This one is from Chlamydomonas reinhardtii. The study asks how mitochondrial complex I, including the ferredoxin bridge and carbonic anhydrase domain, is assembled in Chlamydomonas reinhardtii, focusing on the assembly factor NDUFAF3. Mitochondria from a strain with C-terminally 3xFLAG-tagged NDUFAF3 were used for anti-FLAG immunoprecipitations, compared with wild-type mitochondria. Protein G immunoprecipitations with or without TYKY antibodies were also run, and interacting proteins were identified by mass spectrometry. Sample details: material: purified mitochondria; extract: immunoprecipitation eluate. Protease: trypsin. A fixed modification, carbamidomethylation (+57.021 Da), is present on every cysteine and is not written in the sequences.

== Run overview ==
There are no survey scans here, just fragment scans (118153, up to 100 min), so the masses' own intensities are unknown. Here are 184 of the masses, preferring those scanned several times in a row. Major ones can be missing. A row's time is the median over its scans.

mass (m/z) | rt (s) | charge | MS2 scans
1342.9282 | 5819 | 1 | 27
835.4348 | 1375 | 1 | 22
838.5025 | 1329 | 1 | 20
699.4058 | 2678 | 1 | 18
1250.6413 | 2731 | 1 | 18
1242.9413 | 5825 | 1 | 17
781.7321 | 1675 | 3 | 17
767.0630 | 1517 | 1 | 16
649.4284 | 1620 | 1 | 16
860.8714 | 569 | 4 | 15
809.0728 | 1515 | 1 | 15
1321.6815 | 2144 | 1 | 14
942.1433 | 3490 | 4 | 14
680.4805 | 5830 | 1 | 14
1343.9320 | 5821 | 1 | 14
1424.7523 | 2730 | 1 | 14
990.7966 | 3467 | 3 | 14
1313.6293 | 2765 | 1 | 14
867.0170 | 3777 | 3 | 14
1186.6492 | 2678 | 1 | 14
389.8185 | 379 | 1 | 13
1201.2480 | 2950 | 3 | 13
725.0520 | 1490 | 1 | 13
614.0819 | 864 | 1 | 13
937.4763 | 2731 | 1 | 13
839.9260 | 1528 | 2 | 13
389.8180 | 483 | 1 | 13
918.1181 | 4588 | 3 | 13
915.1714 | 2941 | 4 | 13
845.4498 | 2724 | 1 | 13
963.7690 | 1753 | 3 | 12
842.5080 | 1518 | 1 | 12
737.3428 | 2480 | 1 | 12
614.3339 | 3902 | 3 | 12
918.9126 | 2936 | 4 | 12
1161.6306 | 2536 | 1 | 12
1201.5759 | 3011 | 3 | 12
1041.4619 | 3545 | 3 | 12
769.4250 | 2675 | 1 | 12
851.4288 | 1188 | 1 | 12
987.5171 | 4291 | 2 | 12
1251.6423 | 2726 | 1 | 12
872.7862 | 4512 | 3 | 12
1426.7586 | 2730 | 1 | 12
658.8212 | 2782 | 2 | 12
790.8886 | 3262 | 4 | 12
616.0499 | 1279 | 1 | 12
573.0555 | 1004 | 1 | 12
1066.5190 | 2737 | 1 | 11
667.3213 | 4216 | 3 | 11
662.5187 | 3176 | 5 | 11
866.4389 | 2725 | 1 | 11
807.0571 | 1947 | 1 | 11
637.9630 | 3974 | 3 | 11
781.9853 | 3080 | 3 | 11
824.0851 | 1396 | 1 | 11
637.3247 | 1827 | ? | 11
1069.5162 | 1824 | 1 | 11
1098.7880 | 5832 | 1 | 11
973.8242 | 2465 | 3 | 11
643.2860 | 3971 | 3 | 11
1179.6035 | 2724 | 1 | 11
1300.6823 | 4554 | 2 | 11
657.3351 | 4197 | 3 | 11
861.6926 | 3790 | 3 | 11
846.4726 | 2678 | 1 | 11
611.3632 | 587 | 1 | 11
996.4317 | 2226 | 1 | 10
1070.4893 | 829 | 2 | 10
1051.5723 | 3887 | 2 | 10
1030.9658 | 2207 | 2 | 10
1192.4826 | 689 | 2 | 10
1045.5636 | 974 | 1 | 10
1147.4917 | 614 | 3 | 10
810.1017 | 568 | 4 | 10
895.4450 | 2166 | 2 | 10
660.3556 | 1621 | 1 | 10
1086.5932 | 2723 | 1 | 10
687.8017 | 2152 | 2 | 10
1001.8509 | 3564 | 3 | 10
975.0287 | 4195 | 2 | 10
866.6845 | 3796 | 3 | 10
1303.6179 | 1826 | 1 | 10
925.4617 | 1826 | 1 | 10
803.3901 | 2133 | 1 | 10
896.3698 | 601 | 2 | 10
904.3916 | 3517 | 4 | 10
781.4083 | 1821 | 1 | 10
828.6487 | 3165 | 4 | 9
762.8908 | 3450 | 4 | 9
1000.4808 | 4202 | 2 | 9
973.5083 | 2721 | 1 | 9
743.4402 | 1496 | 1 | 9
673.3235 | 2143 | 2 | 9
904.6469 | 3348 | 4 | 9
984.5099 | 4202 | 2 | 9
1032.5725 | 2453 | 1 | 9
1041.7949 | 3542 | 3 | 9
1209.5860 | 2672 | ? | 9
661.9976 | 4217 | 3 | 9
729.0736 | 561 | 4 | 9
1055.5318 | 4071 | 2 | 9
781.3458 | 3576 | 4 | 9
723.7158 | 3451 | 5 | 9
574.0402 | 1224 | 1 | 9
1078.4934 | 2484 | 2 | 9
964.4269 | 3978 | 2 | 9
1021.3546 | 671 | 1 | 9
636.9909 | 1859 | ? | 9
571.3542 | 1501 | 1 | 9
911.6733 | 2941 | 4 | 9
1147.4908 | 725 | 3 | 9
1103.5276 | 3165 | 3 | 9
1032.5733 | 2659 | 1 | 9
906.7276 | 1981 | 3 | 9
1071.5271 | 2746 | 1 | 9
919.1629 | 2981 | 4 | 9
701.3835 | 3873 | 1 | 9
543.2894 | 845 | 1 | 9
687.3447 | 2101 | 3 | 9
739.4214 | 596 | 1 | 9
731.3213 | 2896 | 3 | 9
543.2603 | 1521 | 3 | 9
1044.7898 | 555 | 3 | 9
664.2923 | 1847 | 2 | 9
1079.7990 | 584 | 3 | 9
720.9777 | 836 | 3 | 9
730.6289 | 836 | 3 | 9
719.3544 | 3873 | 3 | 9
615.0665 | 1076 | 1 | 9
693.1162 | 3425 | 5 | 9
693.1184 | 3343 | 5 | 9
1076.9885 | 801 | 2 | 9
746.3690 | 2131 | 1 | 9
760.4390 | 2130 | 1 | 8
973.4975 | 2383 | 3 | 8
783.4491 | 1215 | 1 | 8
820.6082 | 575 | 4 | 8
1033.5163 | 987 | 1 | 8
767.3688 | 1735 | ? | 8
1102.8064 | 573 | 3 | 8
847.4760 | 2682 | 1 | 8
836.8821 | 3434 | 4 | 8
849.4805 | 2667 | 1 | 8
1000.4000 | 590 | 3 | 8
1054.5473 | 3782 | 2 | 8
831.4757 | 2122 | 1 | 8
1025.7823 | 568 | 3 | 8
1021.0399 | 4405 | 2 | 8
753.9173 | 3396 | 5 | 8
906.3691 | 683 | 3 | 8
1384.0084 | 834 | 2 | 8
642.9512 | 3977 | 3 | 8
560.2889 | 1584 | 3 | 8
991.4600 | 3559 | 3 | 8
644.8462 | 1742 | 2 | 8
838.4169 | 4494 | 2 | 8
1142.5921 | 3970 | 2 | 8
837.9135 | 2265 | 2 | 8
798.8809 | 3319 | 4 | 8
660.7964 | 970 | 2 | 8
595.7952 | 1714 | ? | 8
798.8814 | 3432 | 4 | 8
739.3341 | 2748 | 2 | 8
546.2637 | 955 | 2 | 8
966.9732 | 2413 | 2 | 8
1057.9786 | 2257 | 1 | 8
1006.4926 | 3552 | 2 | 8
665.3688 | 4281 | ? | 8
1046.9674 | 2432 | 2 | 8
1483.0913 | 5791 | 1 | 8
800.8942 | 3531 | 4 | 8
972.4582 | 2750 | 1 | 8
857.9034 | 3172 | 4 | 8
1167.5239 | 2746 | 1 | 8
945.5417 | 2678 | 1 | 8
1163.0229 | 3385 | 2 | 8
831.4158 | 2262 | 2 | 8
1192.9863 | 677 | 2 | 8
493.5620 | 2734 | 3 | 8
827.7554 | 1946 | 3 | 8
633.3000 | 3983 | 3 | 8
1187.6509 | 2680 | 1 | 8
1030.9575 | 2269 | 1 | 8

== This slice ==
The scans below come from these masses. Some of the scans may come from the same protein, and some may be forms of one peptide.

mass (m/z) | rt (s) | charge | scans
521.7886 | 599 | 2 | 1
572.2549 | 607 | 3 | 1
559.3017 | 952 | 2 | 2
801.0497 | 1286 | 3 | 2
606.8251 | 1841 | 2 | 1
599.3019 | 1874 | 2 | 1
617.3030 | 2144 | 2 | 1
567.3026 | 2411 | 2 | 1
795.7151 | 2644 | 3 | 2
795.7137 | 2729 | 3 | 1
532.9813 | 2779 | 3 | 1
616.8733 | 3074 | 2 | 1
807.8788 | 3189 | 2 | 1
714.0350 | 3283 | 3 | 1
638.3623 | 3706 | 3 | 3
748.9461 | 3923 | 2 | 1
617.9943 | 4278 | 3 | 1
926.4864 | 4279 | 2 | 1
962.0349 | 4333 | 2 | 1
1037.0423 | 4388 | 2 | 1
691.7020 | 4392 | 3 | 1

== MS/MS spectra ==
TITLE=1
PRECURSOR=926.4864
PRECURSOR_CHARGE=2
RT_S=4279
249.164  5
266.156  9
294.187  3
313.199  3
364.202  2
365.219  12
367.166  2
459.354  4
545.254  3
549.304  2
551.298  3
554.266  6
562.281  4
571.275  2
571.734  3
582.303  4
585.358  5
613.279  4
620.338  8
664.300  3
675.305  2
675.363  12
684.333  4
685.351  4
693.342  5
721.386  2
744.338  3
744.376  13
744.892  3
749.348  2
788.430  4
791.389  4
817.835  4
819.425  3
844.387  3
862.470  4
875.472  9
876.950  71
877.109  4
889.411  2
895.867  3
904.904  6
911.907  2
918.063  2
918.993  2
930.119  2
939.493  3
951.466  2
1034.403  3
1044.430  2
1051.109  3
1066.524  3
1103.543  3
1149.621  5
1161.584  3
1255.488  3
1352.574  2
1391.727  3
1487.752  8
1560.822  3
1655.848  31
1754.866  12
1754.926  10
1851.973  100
Match: VPPAPSAELDSLLGGCLR 0.99
Identified fragments: y5 (562.281), y6 (675.363), y8 (875.472), y14 (1487.752), y14^2+ (744.376), y16 (1655.848), y17^2+ (876.950), b3 (294.187), b4 (365.219), b6 (549.304), b7 (620.338), b9 (862.470), y5-NH3 (545.254), y16-H2O^2+ (819.425), p (1851.973)

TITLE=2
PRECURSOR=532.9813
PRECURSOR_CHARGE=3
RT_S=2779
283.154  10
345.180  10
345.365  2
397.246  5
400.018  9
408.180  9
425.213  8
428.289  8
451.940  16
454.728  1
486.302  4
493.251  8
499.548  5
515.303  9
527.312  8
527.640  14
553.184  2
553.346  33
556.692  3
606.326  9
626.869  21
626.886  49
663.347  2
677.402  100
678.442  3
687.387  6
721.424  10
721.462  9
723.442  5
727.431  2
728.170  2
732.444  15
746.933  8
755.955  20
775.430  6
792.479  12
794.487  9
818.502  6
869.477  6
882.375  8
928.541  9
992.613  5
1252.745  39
Match: SGVTFLSIAHRPALK 0.90
Identified fragments: y4 (428.289), y7 (792.479), y9 (992.613), y10^2+ (553.346), y11 (1252.745), y11^2+ (626.886), y12^2+ (677.402), y12^3+ (451.940), b4 (345.180), y14-NH3^2+ (746.933), p-NH3^3+ (527.312)

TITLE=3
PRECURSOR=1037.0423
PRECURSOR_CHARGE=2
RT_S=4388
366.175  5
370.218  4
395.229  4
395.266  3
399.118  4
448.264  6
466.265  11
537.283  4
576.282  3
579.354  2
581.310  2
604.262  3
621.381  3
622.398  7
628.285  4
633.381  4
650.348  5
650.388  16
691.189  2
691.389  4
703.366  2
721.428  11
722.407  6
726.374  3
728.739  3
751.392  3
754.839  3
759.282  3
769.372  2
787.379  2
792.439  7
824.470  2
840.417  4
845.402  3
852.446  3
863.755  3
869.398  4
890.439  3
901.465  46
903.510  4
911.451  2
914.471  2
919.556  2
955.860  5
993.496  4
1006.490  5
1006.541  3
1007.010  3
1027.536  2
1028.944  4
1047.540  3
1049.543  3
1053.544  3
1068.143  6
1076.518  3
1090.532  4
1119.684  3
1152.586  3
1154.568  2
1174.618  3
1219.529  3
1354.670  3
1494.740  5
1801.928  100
Match: AISPPLAAMTAQEAALSGAFR 0.90
Identified fragments: y5 (537.283), y8 (792.439), y10 (1049.543), y15 (1494.740), y18 (1801.928), y18^2+ (901.465), b5 (466.265), b6 (579.354), b7 (650.388), b8 (721.428), b5-H2O (448.264), b11-H2O (1006.541), a7 (622.398), int. ISPP (395.229), int. PPLAAM (581.310)

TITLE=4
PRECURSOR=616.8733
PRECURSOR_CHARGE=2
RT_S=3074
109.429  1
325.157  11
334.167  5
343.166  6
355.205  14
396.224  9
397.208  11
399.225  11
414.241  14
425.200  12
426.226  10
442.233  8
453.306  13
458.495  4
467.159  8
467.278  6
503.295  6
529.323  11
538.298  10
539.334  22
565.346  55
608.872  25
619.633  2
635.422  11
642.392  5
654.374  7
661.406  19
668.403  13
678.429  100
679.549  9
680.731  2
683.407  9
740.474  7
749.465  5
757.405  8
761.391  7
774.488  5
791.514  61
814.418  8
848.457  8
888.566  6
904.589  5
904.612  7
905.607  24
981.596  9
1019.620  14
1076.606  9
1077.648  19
Match: GVGDLILVYKR 0.99
Identified fragments: y4 (565.346), y5 (678.429), y6 (791.514), y7 (904.589), y8 (1019.620), b5 (442.233), b7 (668.403), y5-NH3 (661.406), y6-NH3 (774.488), b8-H2O (749.465), int. GDLI (399.225)

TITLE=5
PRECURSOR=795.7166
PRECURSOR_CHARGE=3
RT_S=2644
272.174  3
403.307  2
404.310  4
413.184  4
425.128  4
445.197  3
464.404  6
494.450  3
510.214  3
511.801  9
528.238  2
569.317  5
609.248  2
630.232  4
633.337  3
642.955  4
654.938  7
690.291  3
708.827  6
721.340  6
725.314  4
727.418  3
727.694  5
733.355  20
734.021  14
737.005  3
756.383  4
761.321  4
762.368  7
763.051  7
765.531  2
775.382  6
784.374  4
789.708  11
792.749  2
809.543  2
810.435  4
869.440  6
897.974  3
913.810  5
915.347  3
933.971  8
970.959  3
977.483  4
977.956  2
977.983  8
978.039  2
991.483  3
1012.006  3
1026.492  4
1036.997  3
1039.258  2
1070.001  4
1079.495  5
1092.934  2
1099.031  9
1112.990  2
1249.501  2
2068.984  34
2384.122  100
Match: TSQN[Deamidated]SELNNMQDLVEDYKKK 0.75; or TSQ[Deamidated]NSELNNMQDLVEDYKKK 0.20
Localization is not certain.
Identified fragments under the best match: y3 (403.307), y6 (810.435), y8^2+ (511.801), y9^2+ (569.317), y10^2+ (633.337), y14^2+ (869.440), y15^2+ (933.971), y16^2+ (977.483), y17 (2068.984), y18^2+ (1099.031), b7 (761.321), y17-NH3^2+ (1026.492), b6-H2O (630.232), p-H2O^3+ (789.708), y16^2+ isotope (977.983)

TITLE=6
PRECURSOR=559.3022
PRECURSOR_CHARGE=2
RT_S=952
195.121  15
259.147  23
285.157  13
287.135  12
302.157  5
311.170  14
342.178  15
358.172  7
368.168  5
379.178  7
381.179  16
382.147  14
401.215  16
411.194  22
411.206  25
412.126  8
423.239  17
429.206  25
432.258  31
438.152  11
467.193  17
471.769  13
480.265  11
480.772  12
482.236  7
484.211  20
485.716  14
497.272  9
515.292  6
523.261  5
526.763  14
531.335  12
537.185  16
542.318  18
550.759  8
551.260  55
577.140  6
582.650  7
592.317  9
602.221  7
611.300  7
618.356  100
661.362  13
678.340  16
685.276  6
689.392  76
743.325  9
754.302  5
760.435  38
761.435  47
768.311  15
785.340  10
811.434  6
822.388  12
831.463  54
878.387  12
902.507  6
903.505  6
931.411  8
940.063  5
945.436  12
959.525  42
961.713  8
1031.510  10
Match: SAGAAAASVASVR 0.99
Identified fragments: y4 (432.258), y5 (531.335), y6 (618.356), y7 (689.392), y8 (760.435), y9 (831.463), y10 (902.507), y11 (959.525), y11^2+ (480.265), b4 (287.135), b5 (358.172), b6 (429.206), b6-H2O (411.194), b7-H2O (482.236), a6 (401.215), int. AAAA (285.157), y10 isotope (903.505)

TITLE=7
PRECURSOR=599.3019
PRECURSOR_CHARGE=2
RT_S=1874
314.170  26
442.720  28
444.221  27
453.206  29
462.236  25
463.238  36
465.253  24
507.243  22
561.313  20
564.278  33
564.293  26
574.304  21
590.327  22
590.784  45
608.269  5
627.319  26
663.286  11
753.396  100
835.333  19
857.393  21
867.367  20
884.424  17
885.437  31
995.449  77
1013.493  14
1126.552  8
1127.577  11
Match: ALEMYKEWK 0.99
Identified fragments: y3 (462.236), y4 (590.327), y5 (753.396), y6 (884.424), y6^2+ (442.720), y7 (1013.493), y7^2+ (507.243), y8 (1126.552), b3 (314.170), b5 (608.269), y3-H2O (444.221), y7-H2O (995.449), p-NH3^2+ (590.784)

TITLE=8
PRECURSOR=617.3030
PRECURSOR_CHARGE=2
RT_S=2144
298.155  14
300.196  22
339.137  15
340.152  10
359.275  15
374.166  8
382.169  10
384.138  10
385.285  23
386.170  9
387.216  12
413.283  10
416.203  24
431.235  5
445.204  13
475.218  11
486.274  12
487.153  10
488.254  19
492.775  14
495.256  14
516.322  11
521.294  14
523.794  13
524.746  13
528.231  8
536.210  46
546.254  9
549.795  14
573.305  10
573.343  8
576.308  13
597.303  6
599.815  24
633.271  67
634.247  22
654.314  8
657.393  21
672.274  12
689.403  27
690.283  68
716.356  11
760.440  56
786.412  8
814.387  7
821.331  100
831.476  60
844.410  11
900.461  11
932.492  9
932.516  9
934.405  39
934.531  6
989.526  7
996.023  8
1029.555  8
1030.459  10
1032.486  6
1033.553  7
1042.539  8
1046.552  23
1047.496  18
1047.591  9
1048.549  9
Match: SVLLMGPN[Deamidated]GCGK 0.90
Identified fragments: y5 (536.210), y6 (633.271), y7 (690.283), y8 (821.331), y9 (934.405), y10 (1047.496), b3 (300.196), b4 (413.283), b10 (1030.459)

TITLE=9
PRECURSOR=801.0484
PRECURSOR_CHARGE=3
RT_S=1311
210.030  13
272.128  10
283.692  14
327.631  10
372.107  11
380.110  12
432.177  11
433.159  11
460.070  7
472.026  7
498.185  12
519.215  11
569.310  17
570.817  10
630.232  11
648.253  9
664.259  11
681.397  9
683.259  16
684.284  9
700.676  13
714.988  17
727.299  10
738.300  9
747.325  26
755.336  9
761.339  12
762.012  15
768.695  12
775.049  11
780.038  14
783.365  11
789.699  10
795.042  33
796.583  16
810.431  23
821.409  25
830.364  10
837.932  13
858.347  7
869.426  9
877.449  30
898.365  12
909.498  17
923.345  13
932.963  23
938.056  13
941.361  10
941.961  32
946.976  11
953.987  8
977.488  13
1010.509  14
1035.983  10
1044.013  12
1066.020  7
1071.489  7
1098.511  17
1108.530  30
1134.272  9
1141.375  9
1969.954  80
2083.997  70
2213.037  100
Match: TSQN[Deamidated]SELNNM[Oxidation]QDLVEDYKKK 0.75; or TSQ[Deamidated]NSELNNM[Oxidation]QDLVEDYKKK 0.20
Localization is not certain.
Identified fragments under the best match: y4^2+ (283.692), y5 (681.397), y6 (810.431), y7 (909.498), y9^2+ (569.310), y14^2+ (877.449), y15^2+ (941.961), y16 (1969.954), y18 (2213.037), b4 (432.177), b6 (648.253), b7 (761.339), y15-H2O^2+ (932.963), y18-NH3^2+ (1098.511), b6-H2O (630.232), b8-NH3 (858.347), p-H2O^3+ (795.042)

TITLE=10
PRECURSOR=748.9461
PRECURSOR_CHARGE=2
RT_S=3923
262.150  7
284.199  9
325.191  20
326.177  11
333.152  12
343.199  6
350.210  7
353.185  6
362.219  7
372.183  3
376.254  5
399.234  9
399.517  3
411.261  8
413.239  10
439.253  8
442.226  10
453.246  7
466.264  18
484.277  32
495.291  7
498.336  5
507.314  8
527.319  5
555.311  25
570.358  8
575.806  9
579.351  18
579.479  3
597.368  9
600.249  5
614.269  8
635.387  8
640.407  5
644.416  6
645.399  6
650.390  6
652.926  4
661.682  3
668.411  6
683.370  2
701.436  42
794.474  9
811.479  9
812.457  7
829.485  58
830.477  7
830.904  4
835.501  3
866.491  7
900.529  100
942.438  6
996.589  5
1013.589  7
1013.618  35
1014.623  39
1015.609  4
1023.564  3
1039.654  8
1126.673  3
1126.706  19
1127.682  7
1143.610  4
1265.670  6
Match: EAGLILAQGGLLVSR 0.99
Identified fragments: y2 (262.150), y6 (644.416), y7 (701.436), y8 (829.485), y9 (900.529), y10 (1013.618), y10^2+ (507.314), y11 (1126.706), b5 (484.277), b6 (597.368), b7 (668.411), b11 (1023.564), y5-NH3 (570.358), y8-H2O (811.479), y8-NH3 (812.457), y10-NH3 (996.589), y13-NH3^2+ (640.407), b4-H2O (353.185), b5-H2O (466.264), b6-H2O (579.351), b7-H2O (650.390), int. GLI (284.199), y10 isotope (1014.623)

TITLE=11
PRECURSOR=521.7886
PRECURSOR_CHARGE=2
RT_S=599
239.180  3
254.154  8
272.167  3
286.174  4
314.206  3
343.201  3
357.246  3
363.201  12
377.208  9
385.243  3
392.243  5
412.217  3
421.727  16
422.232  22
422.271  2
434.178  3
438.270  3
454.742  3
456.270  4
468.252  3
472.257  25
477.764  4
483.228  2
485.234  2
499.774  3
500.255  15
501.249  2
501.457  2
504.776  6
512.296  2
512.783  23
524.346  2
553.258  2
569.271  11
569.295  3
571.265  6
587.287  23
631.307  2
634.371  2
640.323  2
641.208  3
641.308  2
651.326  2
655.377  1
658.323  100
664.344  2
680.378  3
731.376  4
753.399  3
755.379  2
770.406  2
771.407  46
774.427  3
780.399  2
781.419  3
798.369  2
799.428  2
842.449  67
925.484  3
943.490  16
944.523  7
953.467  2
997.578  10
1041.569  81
Match: VTALASHTSR 0.99
Identified fragments: y3 (363.201), y4 (500.255), y5 (587.287), y6 (658.323), y7 (771.407), y8 (842.449), y8^2+ (421.727), y9 (943.490), y9^2+ (472.257), b4 (385.243), b7 (680.378), b8 (781.419), y4-NH3 (483.228), y5-H2O (569.271), y6-H2O (640.323), y6-NH3 (641.308), y7-H2O (753.399), y7-H2O^2+ (377.208), y9-H2O (925.484), b3-H2O (254.154), b5-H2O (438.270), a4 (357.246), p-H2O^2+ (512.783), int. TAL (286.174)

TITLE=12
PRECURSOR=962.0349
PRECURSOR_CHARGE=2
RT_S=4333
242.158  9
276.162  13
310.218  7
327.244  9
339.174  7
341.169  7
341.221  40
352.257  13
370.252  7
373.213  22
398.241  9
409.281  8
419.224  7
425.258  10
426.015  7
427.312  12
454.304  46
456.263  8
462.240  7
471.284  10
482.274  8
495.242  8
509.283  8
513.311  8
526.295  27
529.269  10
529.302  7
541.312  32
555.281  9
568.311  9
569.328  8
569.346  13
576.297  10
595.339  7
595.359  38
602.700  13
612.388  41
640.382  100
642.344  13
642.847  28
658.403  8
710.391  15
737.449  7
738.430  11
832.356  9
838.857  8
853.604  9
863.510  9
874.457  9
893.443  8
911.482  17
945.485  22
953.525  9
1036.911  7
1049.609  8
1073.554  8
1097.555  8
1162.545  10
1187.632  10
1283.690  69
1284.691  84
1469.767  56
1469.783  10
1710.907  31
Match: VLAGLWPLQAGEITTPEK 0.99
Identified fragments: y3 (373.213), y8 (874.457), y9 (945.485), y10 (1073.554), y12 (1283.690), y12^2+ (642.344), y13 (1469.767), y16 (1710.907), b4 (341.221), b5 (454.304), b6 (640.382), b7 (737.449), b10 (1049.609), a6 (612.388), p-NH3^2+ (953.525), y12 isotope (1284.691)

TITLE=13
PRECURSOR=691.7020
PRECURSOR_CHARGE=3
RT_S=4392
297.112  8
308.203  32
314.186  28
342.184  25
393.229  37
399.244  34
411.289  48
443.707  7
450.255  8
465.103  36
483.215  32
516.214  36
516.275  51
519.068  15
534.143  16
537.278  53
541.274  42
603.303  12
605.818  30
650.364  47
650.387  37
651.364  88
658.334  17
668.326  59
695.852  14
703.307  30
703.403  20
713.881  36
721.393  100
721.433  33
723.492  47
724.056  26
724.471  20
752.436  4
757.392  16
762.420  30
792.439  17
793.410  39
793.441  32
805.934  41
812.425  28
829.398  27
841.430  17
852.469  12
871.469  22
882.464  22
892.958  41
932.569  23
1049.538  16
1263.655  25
Same neutral mass as scan 3, in a different charge state and at about the same time. Shared peaks include scan 3's b7, b8, y5, y8 and y10.
Match: AISPPLAAMTAQEAALSGAFR 0.90
Identified fragments: y3 (393.229), y5 (537.278), y6 (650.364), y7 (721.393), y8 (792.439), y10 (1049.538), b7 (650.387), b8 (721.433), b9 (852.469), y10-H2O^2+ (516.275), y13-NH3^2+ (668.326), y18-NH3^2+ (892.958), b8-H2O (703.403), b13-H2O (1263.655)

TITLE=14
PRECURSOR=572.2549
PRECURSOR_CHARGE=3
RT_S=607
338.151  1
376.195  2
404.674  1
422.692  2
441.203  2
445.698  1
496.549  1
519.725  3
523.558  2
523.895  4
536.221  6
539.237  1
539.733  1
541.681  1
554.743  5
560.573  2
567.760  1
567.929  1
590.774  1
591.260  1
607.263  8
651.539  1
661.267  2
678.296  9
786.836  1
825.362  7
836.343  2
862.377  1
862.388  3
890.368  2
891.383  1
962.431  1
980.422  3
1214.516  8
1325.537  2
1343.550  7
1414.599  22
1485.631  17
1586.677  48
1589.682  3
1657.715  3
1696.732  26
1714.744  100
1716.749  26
Match: GATAAEHDHFAACSGGR 0.99
Identified fragments: y4 (376.195), y5 (536.221), y6 (607.263), y7 (678.296), y8 (825.362), y9 (962.431), y10^2+ (539.237), y11 (1214.516), y12 (1343.550), y13 (1414.599), y14 (1485.631), y15 (1586.677), y16 (1657.715), b9 (890.368), b9^2+ (445.698), b11^2+ (554.743), y7-NH3 (661.267), y8-NH3^2+ (404.674), y12-H2O (1325.537), a9 (862.377), p (1714.744)

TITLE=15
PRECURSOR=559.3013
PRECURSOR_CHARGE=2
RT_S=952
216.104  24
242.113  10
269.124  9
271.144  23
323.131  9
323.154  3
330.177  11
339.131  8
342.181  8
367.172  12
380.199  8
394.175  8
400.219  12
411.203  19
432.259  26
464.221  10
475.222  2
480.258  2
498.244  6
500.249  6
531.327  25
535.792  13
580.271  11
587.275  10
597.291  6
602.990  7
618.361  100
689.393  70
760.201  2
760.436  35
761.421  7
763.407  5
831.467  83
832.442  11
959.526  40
The same precursor as scan 6 and at about the same time. Shared peaks include that scan's y4, y5, y6, y7, y8, y9, y11 and y11^2+.
Match: SAGAAAASVASVR 0.99
Identified fragments: y4 (432.259), y5 (531.327), y6 (618.361), y7 (689.393), y8 (760.436), y9 (831.467), y11 (959.526), y11^2+ (480.258), b7 (500.249), b8 (587.275), b4-H2O (269.124), b6-H2O (411.203)

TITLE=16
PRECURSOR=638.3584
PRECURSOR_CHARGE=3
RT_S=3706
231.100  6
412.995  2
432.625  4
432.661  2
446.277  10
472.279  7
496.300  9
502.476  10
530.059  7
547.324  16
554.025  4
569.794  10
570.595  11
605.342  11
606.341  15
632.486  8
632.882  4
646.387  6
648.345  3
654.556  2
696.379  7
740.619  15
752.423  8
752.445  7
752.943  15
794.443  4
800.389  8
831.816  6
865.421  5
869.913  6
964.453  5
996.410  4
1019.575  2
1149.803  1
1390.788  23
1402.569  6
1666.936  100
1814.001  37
Match: VFYLSQRPYLVTGTLR 0.99
Identified fragments: y4 (446.277), y5 (547.324), y6 (646.387), y9 (1019.575), y12 (1390.788), y13^2+ (752.445), y14 (1666.936), y15 (1814.001), y15^3+ (605.342)

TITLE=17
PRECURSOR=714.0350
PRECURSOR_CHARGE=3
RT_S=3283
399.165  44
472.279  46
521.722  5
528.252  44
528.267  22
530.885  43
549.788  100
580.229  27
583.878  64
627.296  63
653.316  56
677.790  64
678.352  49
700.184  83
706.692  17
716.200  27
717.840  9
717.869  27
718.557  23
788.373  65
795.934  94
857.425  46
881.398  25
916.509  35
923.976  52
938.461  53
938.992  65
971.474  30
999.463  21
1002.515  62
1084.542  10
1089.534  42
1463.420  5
Match: unknown

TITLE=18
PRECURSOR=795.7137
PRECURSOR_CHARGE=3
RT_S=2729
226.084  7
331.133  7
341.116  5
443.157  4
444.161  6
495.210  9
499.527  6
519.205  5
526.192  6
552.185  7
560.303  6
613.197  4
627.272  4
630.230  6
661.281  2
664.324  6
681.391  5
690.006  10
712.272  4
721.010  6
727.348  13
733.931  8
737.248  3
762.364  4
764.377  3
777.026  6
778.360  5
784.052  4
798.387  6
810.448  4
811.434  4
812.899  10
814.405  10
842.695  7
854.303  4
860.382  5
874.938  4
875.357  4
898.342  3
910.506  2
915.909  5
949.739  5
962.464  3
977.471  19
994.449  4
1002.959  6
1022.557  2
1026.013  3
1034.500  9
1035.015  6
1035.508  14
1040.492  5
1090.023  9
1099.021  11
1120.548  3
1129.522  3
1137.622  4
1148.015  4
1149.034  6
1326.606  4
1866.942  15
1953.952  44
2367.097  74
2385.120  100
Match: TSQ[Deamidated]NSELNNMQDLVEDYKKK 0.80; or TSQN[Deamidated]SELNNMQDLVEDYKKK 0.10
Localization is not certain.
Identified fragments under the best match: y5 (681.391), y6 (810.448), y9 (1137.622), y13^2+ (812.899), y15 (1866.942), y16 (1953.952), y16^2+ (977.471), y17^2+ (1034.500), y17^3+ (690.006), y18^2+ (1099.021), b5 (519.205), b8 (875.357), y9-H2O^2+ (560.303), y18-H2O^2+ (1090.023), b6-H2O (630.230), p (2385.120)

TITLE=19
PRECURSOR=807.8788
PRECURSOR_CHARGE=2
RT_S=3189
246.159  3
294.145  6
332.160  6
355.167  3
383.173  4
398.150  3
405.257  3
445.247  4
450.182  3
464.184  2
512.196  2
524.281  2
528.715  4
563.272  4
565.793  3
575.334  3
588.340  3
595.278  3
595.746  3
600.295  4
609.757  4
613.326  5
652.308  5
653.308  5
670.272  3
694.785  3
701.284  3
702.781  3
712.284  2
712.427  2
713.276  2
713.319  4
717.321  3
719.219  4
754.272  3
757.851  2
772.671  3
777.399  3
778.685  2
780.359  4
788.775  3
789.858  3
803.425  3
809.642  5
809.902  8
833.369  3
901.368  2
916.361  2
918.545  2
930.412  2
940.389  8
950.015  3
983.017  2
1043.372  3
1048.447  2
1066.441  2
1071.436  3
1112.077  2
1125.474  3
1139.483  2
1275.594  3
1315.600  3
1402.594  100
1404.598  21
Match: VIPSFMCQGGDFTR 0.99
Identified fragments: y5 (595.278), y6 (652.308), y7 (780.359), y8 (940.389), y9 (1071.436), y10^2+ (609.757), y12 (1402.594), int. PSF (332.160), int. IPSF (445.247)

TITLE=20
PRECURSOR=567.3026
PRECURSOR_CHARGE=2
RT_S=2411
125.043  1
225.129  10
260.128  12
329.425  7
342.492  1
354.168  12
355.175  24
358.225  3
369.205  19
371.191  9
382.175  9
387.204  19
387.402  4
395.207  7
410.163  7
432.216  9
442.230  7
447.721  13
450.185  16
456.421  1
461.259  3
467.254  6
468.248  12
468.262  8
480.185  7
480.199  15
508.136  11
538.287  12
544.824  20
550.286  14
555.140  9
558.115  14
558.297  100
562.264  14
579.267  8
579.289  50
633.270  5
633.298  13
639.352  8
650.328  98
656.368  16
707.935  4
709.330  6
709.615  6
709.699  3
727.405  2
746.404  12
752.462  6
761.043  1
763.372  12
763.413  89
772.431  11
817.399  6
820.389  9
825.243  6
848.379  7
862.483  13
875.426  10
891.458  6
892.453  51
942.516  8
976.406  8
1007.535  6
Match: QIELAFQER 0.99
Identified fragments: y3 (432.216), y4 (579.289), y5 (650.328), y6 (763.413), y7 (892.453), b3 (371.191), y4-NH3 (562.264), y5-NH3 (633.298), y7-NH3 (875.426), b3-NH3 (354.168), b4-NH3 (467.254), b5-NH3 (538.287), p-H2O^2+ (558.297)

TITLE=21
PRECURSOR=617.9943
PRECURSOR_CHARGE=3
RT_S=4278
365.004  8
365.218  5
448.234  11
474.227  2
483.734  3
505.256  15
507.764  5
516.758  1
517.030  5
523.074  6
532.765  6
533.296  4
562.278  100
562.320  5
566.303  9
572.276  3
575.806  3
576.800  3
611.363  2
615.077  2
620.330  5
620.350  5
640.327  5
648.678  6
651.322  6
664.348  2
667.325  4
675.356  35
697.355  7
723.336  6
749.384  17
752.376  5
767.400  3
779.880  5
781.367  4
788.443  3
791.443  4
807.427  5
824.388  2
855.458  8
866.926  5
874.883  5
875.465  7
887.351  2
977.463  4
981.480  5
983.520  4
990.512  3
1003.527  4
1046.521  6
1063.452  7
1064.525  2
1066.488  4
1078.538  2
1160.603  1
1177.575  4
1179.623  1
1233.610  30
Same neutral mass as scan 1, at another charge and at about the same time. The peaks in common include that scan's b4, y5 and y6.
Match: VPPAPSAELDSLLGGCLR 0.99
Identified fragments: y3 (448.234), y4 (505.256), y5 (562.278), y6 (675.356), y7 (788.443), y9 (990.512), b4 (365.218), b8 (749.384), b11 (1064.525), b11-H2O (1046.521)

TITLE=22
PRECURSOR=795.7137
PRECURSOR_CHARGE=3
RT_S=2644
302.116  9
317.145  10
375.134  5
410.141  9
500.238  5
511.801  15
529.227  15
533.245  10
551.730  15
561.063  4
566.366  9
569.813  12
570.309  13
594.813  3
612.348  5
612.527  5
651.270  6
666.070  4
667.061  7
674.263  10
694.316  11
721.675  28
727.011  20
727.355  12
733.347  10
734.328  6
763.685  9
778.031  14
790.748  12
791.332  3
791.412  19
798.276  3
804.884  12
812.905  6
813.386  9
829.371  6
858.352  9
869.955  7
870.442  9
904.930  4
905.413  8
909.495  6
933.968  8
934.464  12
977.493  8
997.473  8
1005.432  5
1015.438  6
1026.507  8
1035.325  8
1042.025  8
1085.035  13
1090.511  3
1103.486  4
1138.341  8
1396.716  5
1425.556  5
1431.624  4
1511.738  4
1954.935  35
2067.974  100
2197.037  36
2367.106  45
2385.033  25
Match: TSQN[Deamidated]SELNNMQDLVEDYKKK 0.55; or TSQNSELNN[Deamidated]MQDLVEDYKKK 0.25; or something unlisted 0.20
Localization is not certain.
Identified fragments under the best match: y4 (566.366), y7 (909.495), y8^2+ (511.801), y11 (1396.716), y13^2+ (812.905), y15^2+ (933.968), y16^2+ (977.493), y18 (2197.037), b3 (317.145), y18-NH3^2+ (1090.511), b8-NH3 (858.352), y15^2+ isotope (934.464)

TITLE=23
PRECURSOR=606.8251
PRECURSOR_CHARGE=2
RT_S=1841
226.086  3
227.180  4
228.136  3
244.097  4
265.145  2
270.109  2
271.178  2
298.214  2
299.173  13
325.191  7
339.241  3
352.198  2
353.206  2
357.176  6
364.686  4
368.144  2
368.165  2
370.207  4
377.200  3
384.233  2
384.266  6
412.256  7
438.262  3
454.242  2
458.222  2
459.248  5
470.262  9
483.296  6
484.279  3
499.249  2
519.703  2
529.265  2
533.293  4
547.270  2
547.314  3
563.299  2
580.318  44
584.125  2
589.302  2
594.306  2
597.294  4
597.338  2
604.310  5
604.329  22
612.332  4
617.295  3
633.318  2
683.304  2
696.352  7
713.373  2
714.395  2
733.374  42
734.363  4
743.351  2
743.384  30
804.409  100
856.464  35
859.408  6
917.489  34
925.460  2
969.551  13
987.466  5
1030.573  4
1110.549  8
Match: DQILYPNPPR 0.90
Identified fragments: y5 (580.318), y6 (743.384), y7 (856.464), y8 (969.551), b2 (244.097), b3 (357.176), b4 (470.262), b5 (633.318), y3-NH3 (352.198), y5-NH3 (563.299), b2-H2O (226.086)

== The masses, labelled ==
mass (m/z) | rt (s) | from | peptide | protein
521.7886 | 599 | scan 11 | VTALASHTSR | ABC transporter domain-containing protein (A0A2K3CWL4)
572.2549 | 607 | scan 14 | GATAAEHDHFAACSGGR | ABC transporter domain-containing protein (A0A2K3CWL4)
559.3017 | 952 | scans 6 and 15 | SAGAAAASVASVR | Peptidyl-prolyl cis-trans isomerase (A8HUU9)
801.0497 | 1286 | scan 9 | TSQN[Deamidated]SELNNM[Oxidation]QDLVEDYKKK (site uncertain) | -
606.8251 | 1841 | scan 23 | DQILYPNPPR | ABC transporter domain-containing protein (A0A2K3CWL4)
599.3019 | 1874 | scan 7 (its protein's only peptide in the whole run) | ALEMYKEWK | Uncharacterized protein (A0A2K3DD83) (rests on one peptide)
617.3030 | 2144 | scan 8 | SVLLMGPN[Deamidated]GCGK | ABC transporter domain-containing protein (A0A2K3CWL4)
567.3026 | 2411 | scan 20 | QIELAFQER | ABC transporter domain-containing protein (A0A2K3CWL4)
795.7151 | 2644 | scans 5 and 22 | TSQN[Deamidated]SELNNMQDLVEDYKKK (site uncertain) | -
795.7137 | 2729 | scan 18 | TSQ[Deamidated]NSELNNMQDLVEDYKKK (site uncertain) | -
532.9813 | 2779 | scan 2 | SGVTFLSIAHRPALK | ABC transporter domain-containing protein (A0A2K3CWL4)
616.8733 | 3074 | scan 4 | GVGDLILVYKR | ABC transporter domain-containing protein (A0A2K3CWL4)
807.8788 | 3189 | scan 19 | VIPSFMCQGGDFTR | Peptidyl-prolyl cis-trans isomerase (A8HUU9)
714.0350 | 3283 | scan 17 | no label | -
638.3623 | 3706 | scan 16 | VFYLSQRPYLVTGTLR | ABC transporter domain-containing protein (A0A2K3CWL4)
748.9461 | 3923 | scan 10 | EAGLILAQGGLLVSR | ABC transporter domain-containing protein (A0A2K3CWL4)
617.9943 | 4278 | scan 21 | VPPAPSAELDSLLGGCLR | ABC transporter domain-containing protein (A0A2K3CWL4)
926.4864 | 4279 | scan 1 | VPPAPSAELDSLLGGCLR | ABC transporter domain-containing protein (A0A2K3CWL4)
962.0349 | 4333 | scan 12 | VLAGLWPLQAGEITTPEK | ABC transporter domain-containing protein (A0A2K3CWL4)
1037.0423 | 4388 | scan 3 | AISPPLAAMTAQEAALSGAFR | ABC transporter domain-containing protein (A0A2K3CWL4)
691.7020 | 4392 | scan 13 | AISPPLAAMTAQEAALSGAFR | ABC transporter domain-containing protein (A0A2K3CWL4)

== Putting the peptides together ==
- Scans 1, 2, 3, 4, 8, 10, 11, 12, 13, 14, 16, 20, 21 and 23: 12 peptides of ABC transporter domain-containing protein (CHLRE_15g637761v5, A0A2K3CWL4). These scans cover residues 97-111, 164-172, 260-280, 408-428, 518-529, 535-552, 555-580, 585-619 and 687-701 of its 786 residues.
- Scans 6, 15 and 19: 2 peptides of Peptidyl-prolyl cis-trans isomerase (CHLRE_13g588100v5, A8HUU9). These scans cover residues 90-103 and 212-224 of its 280 residues.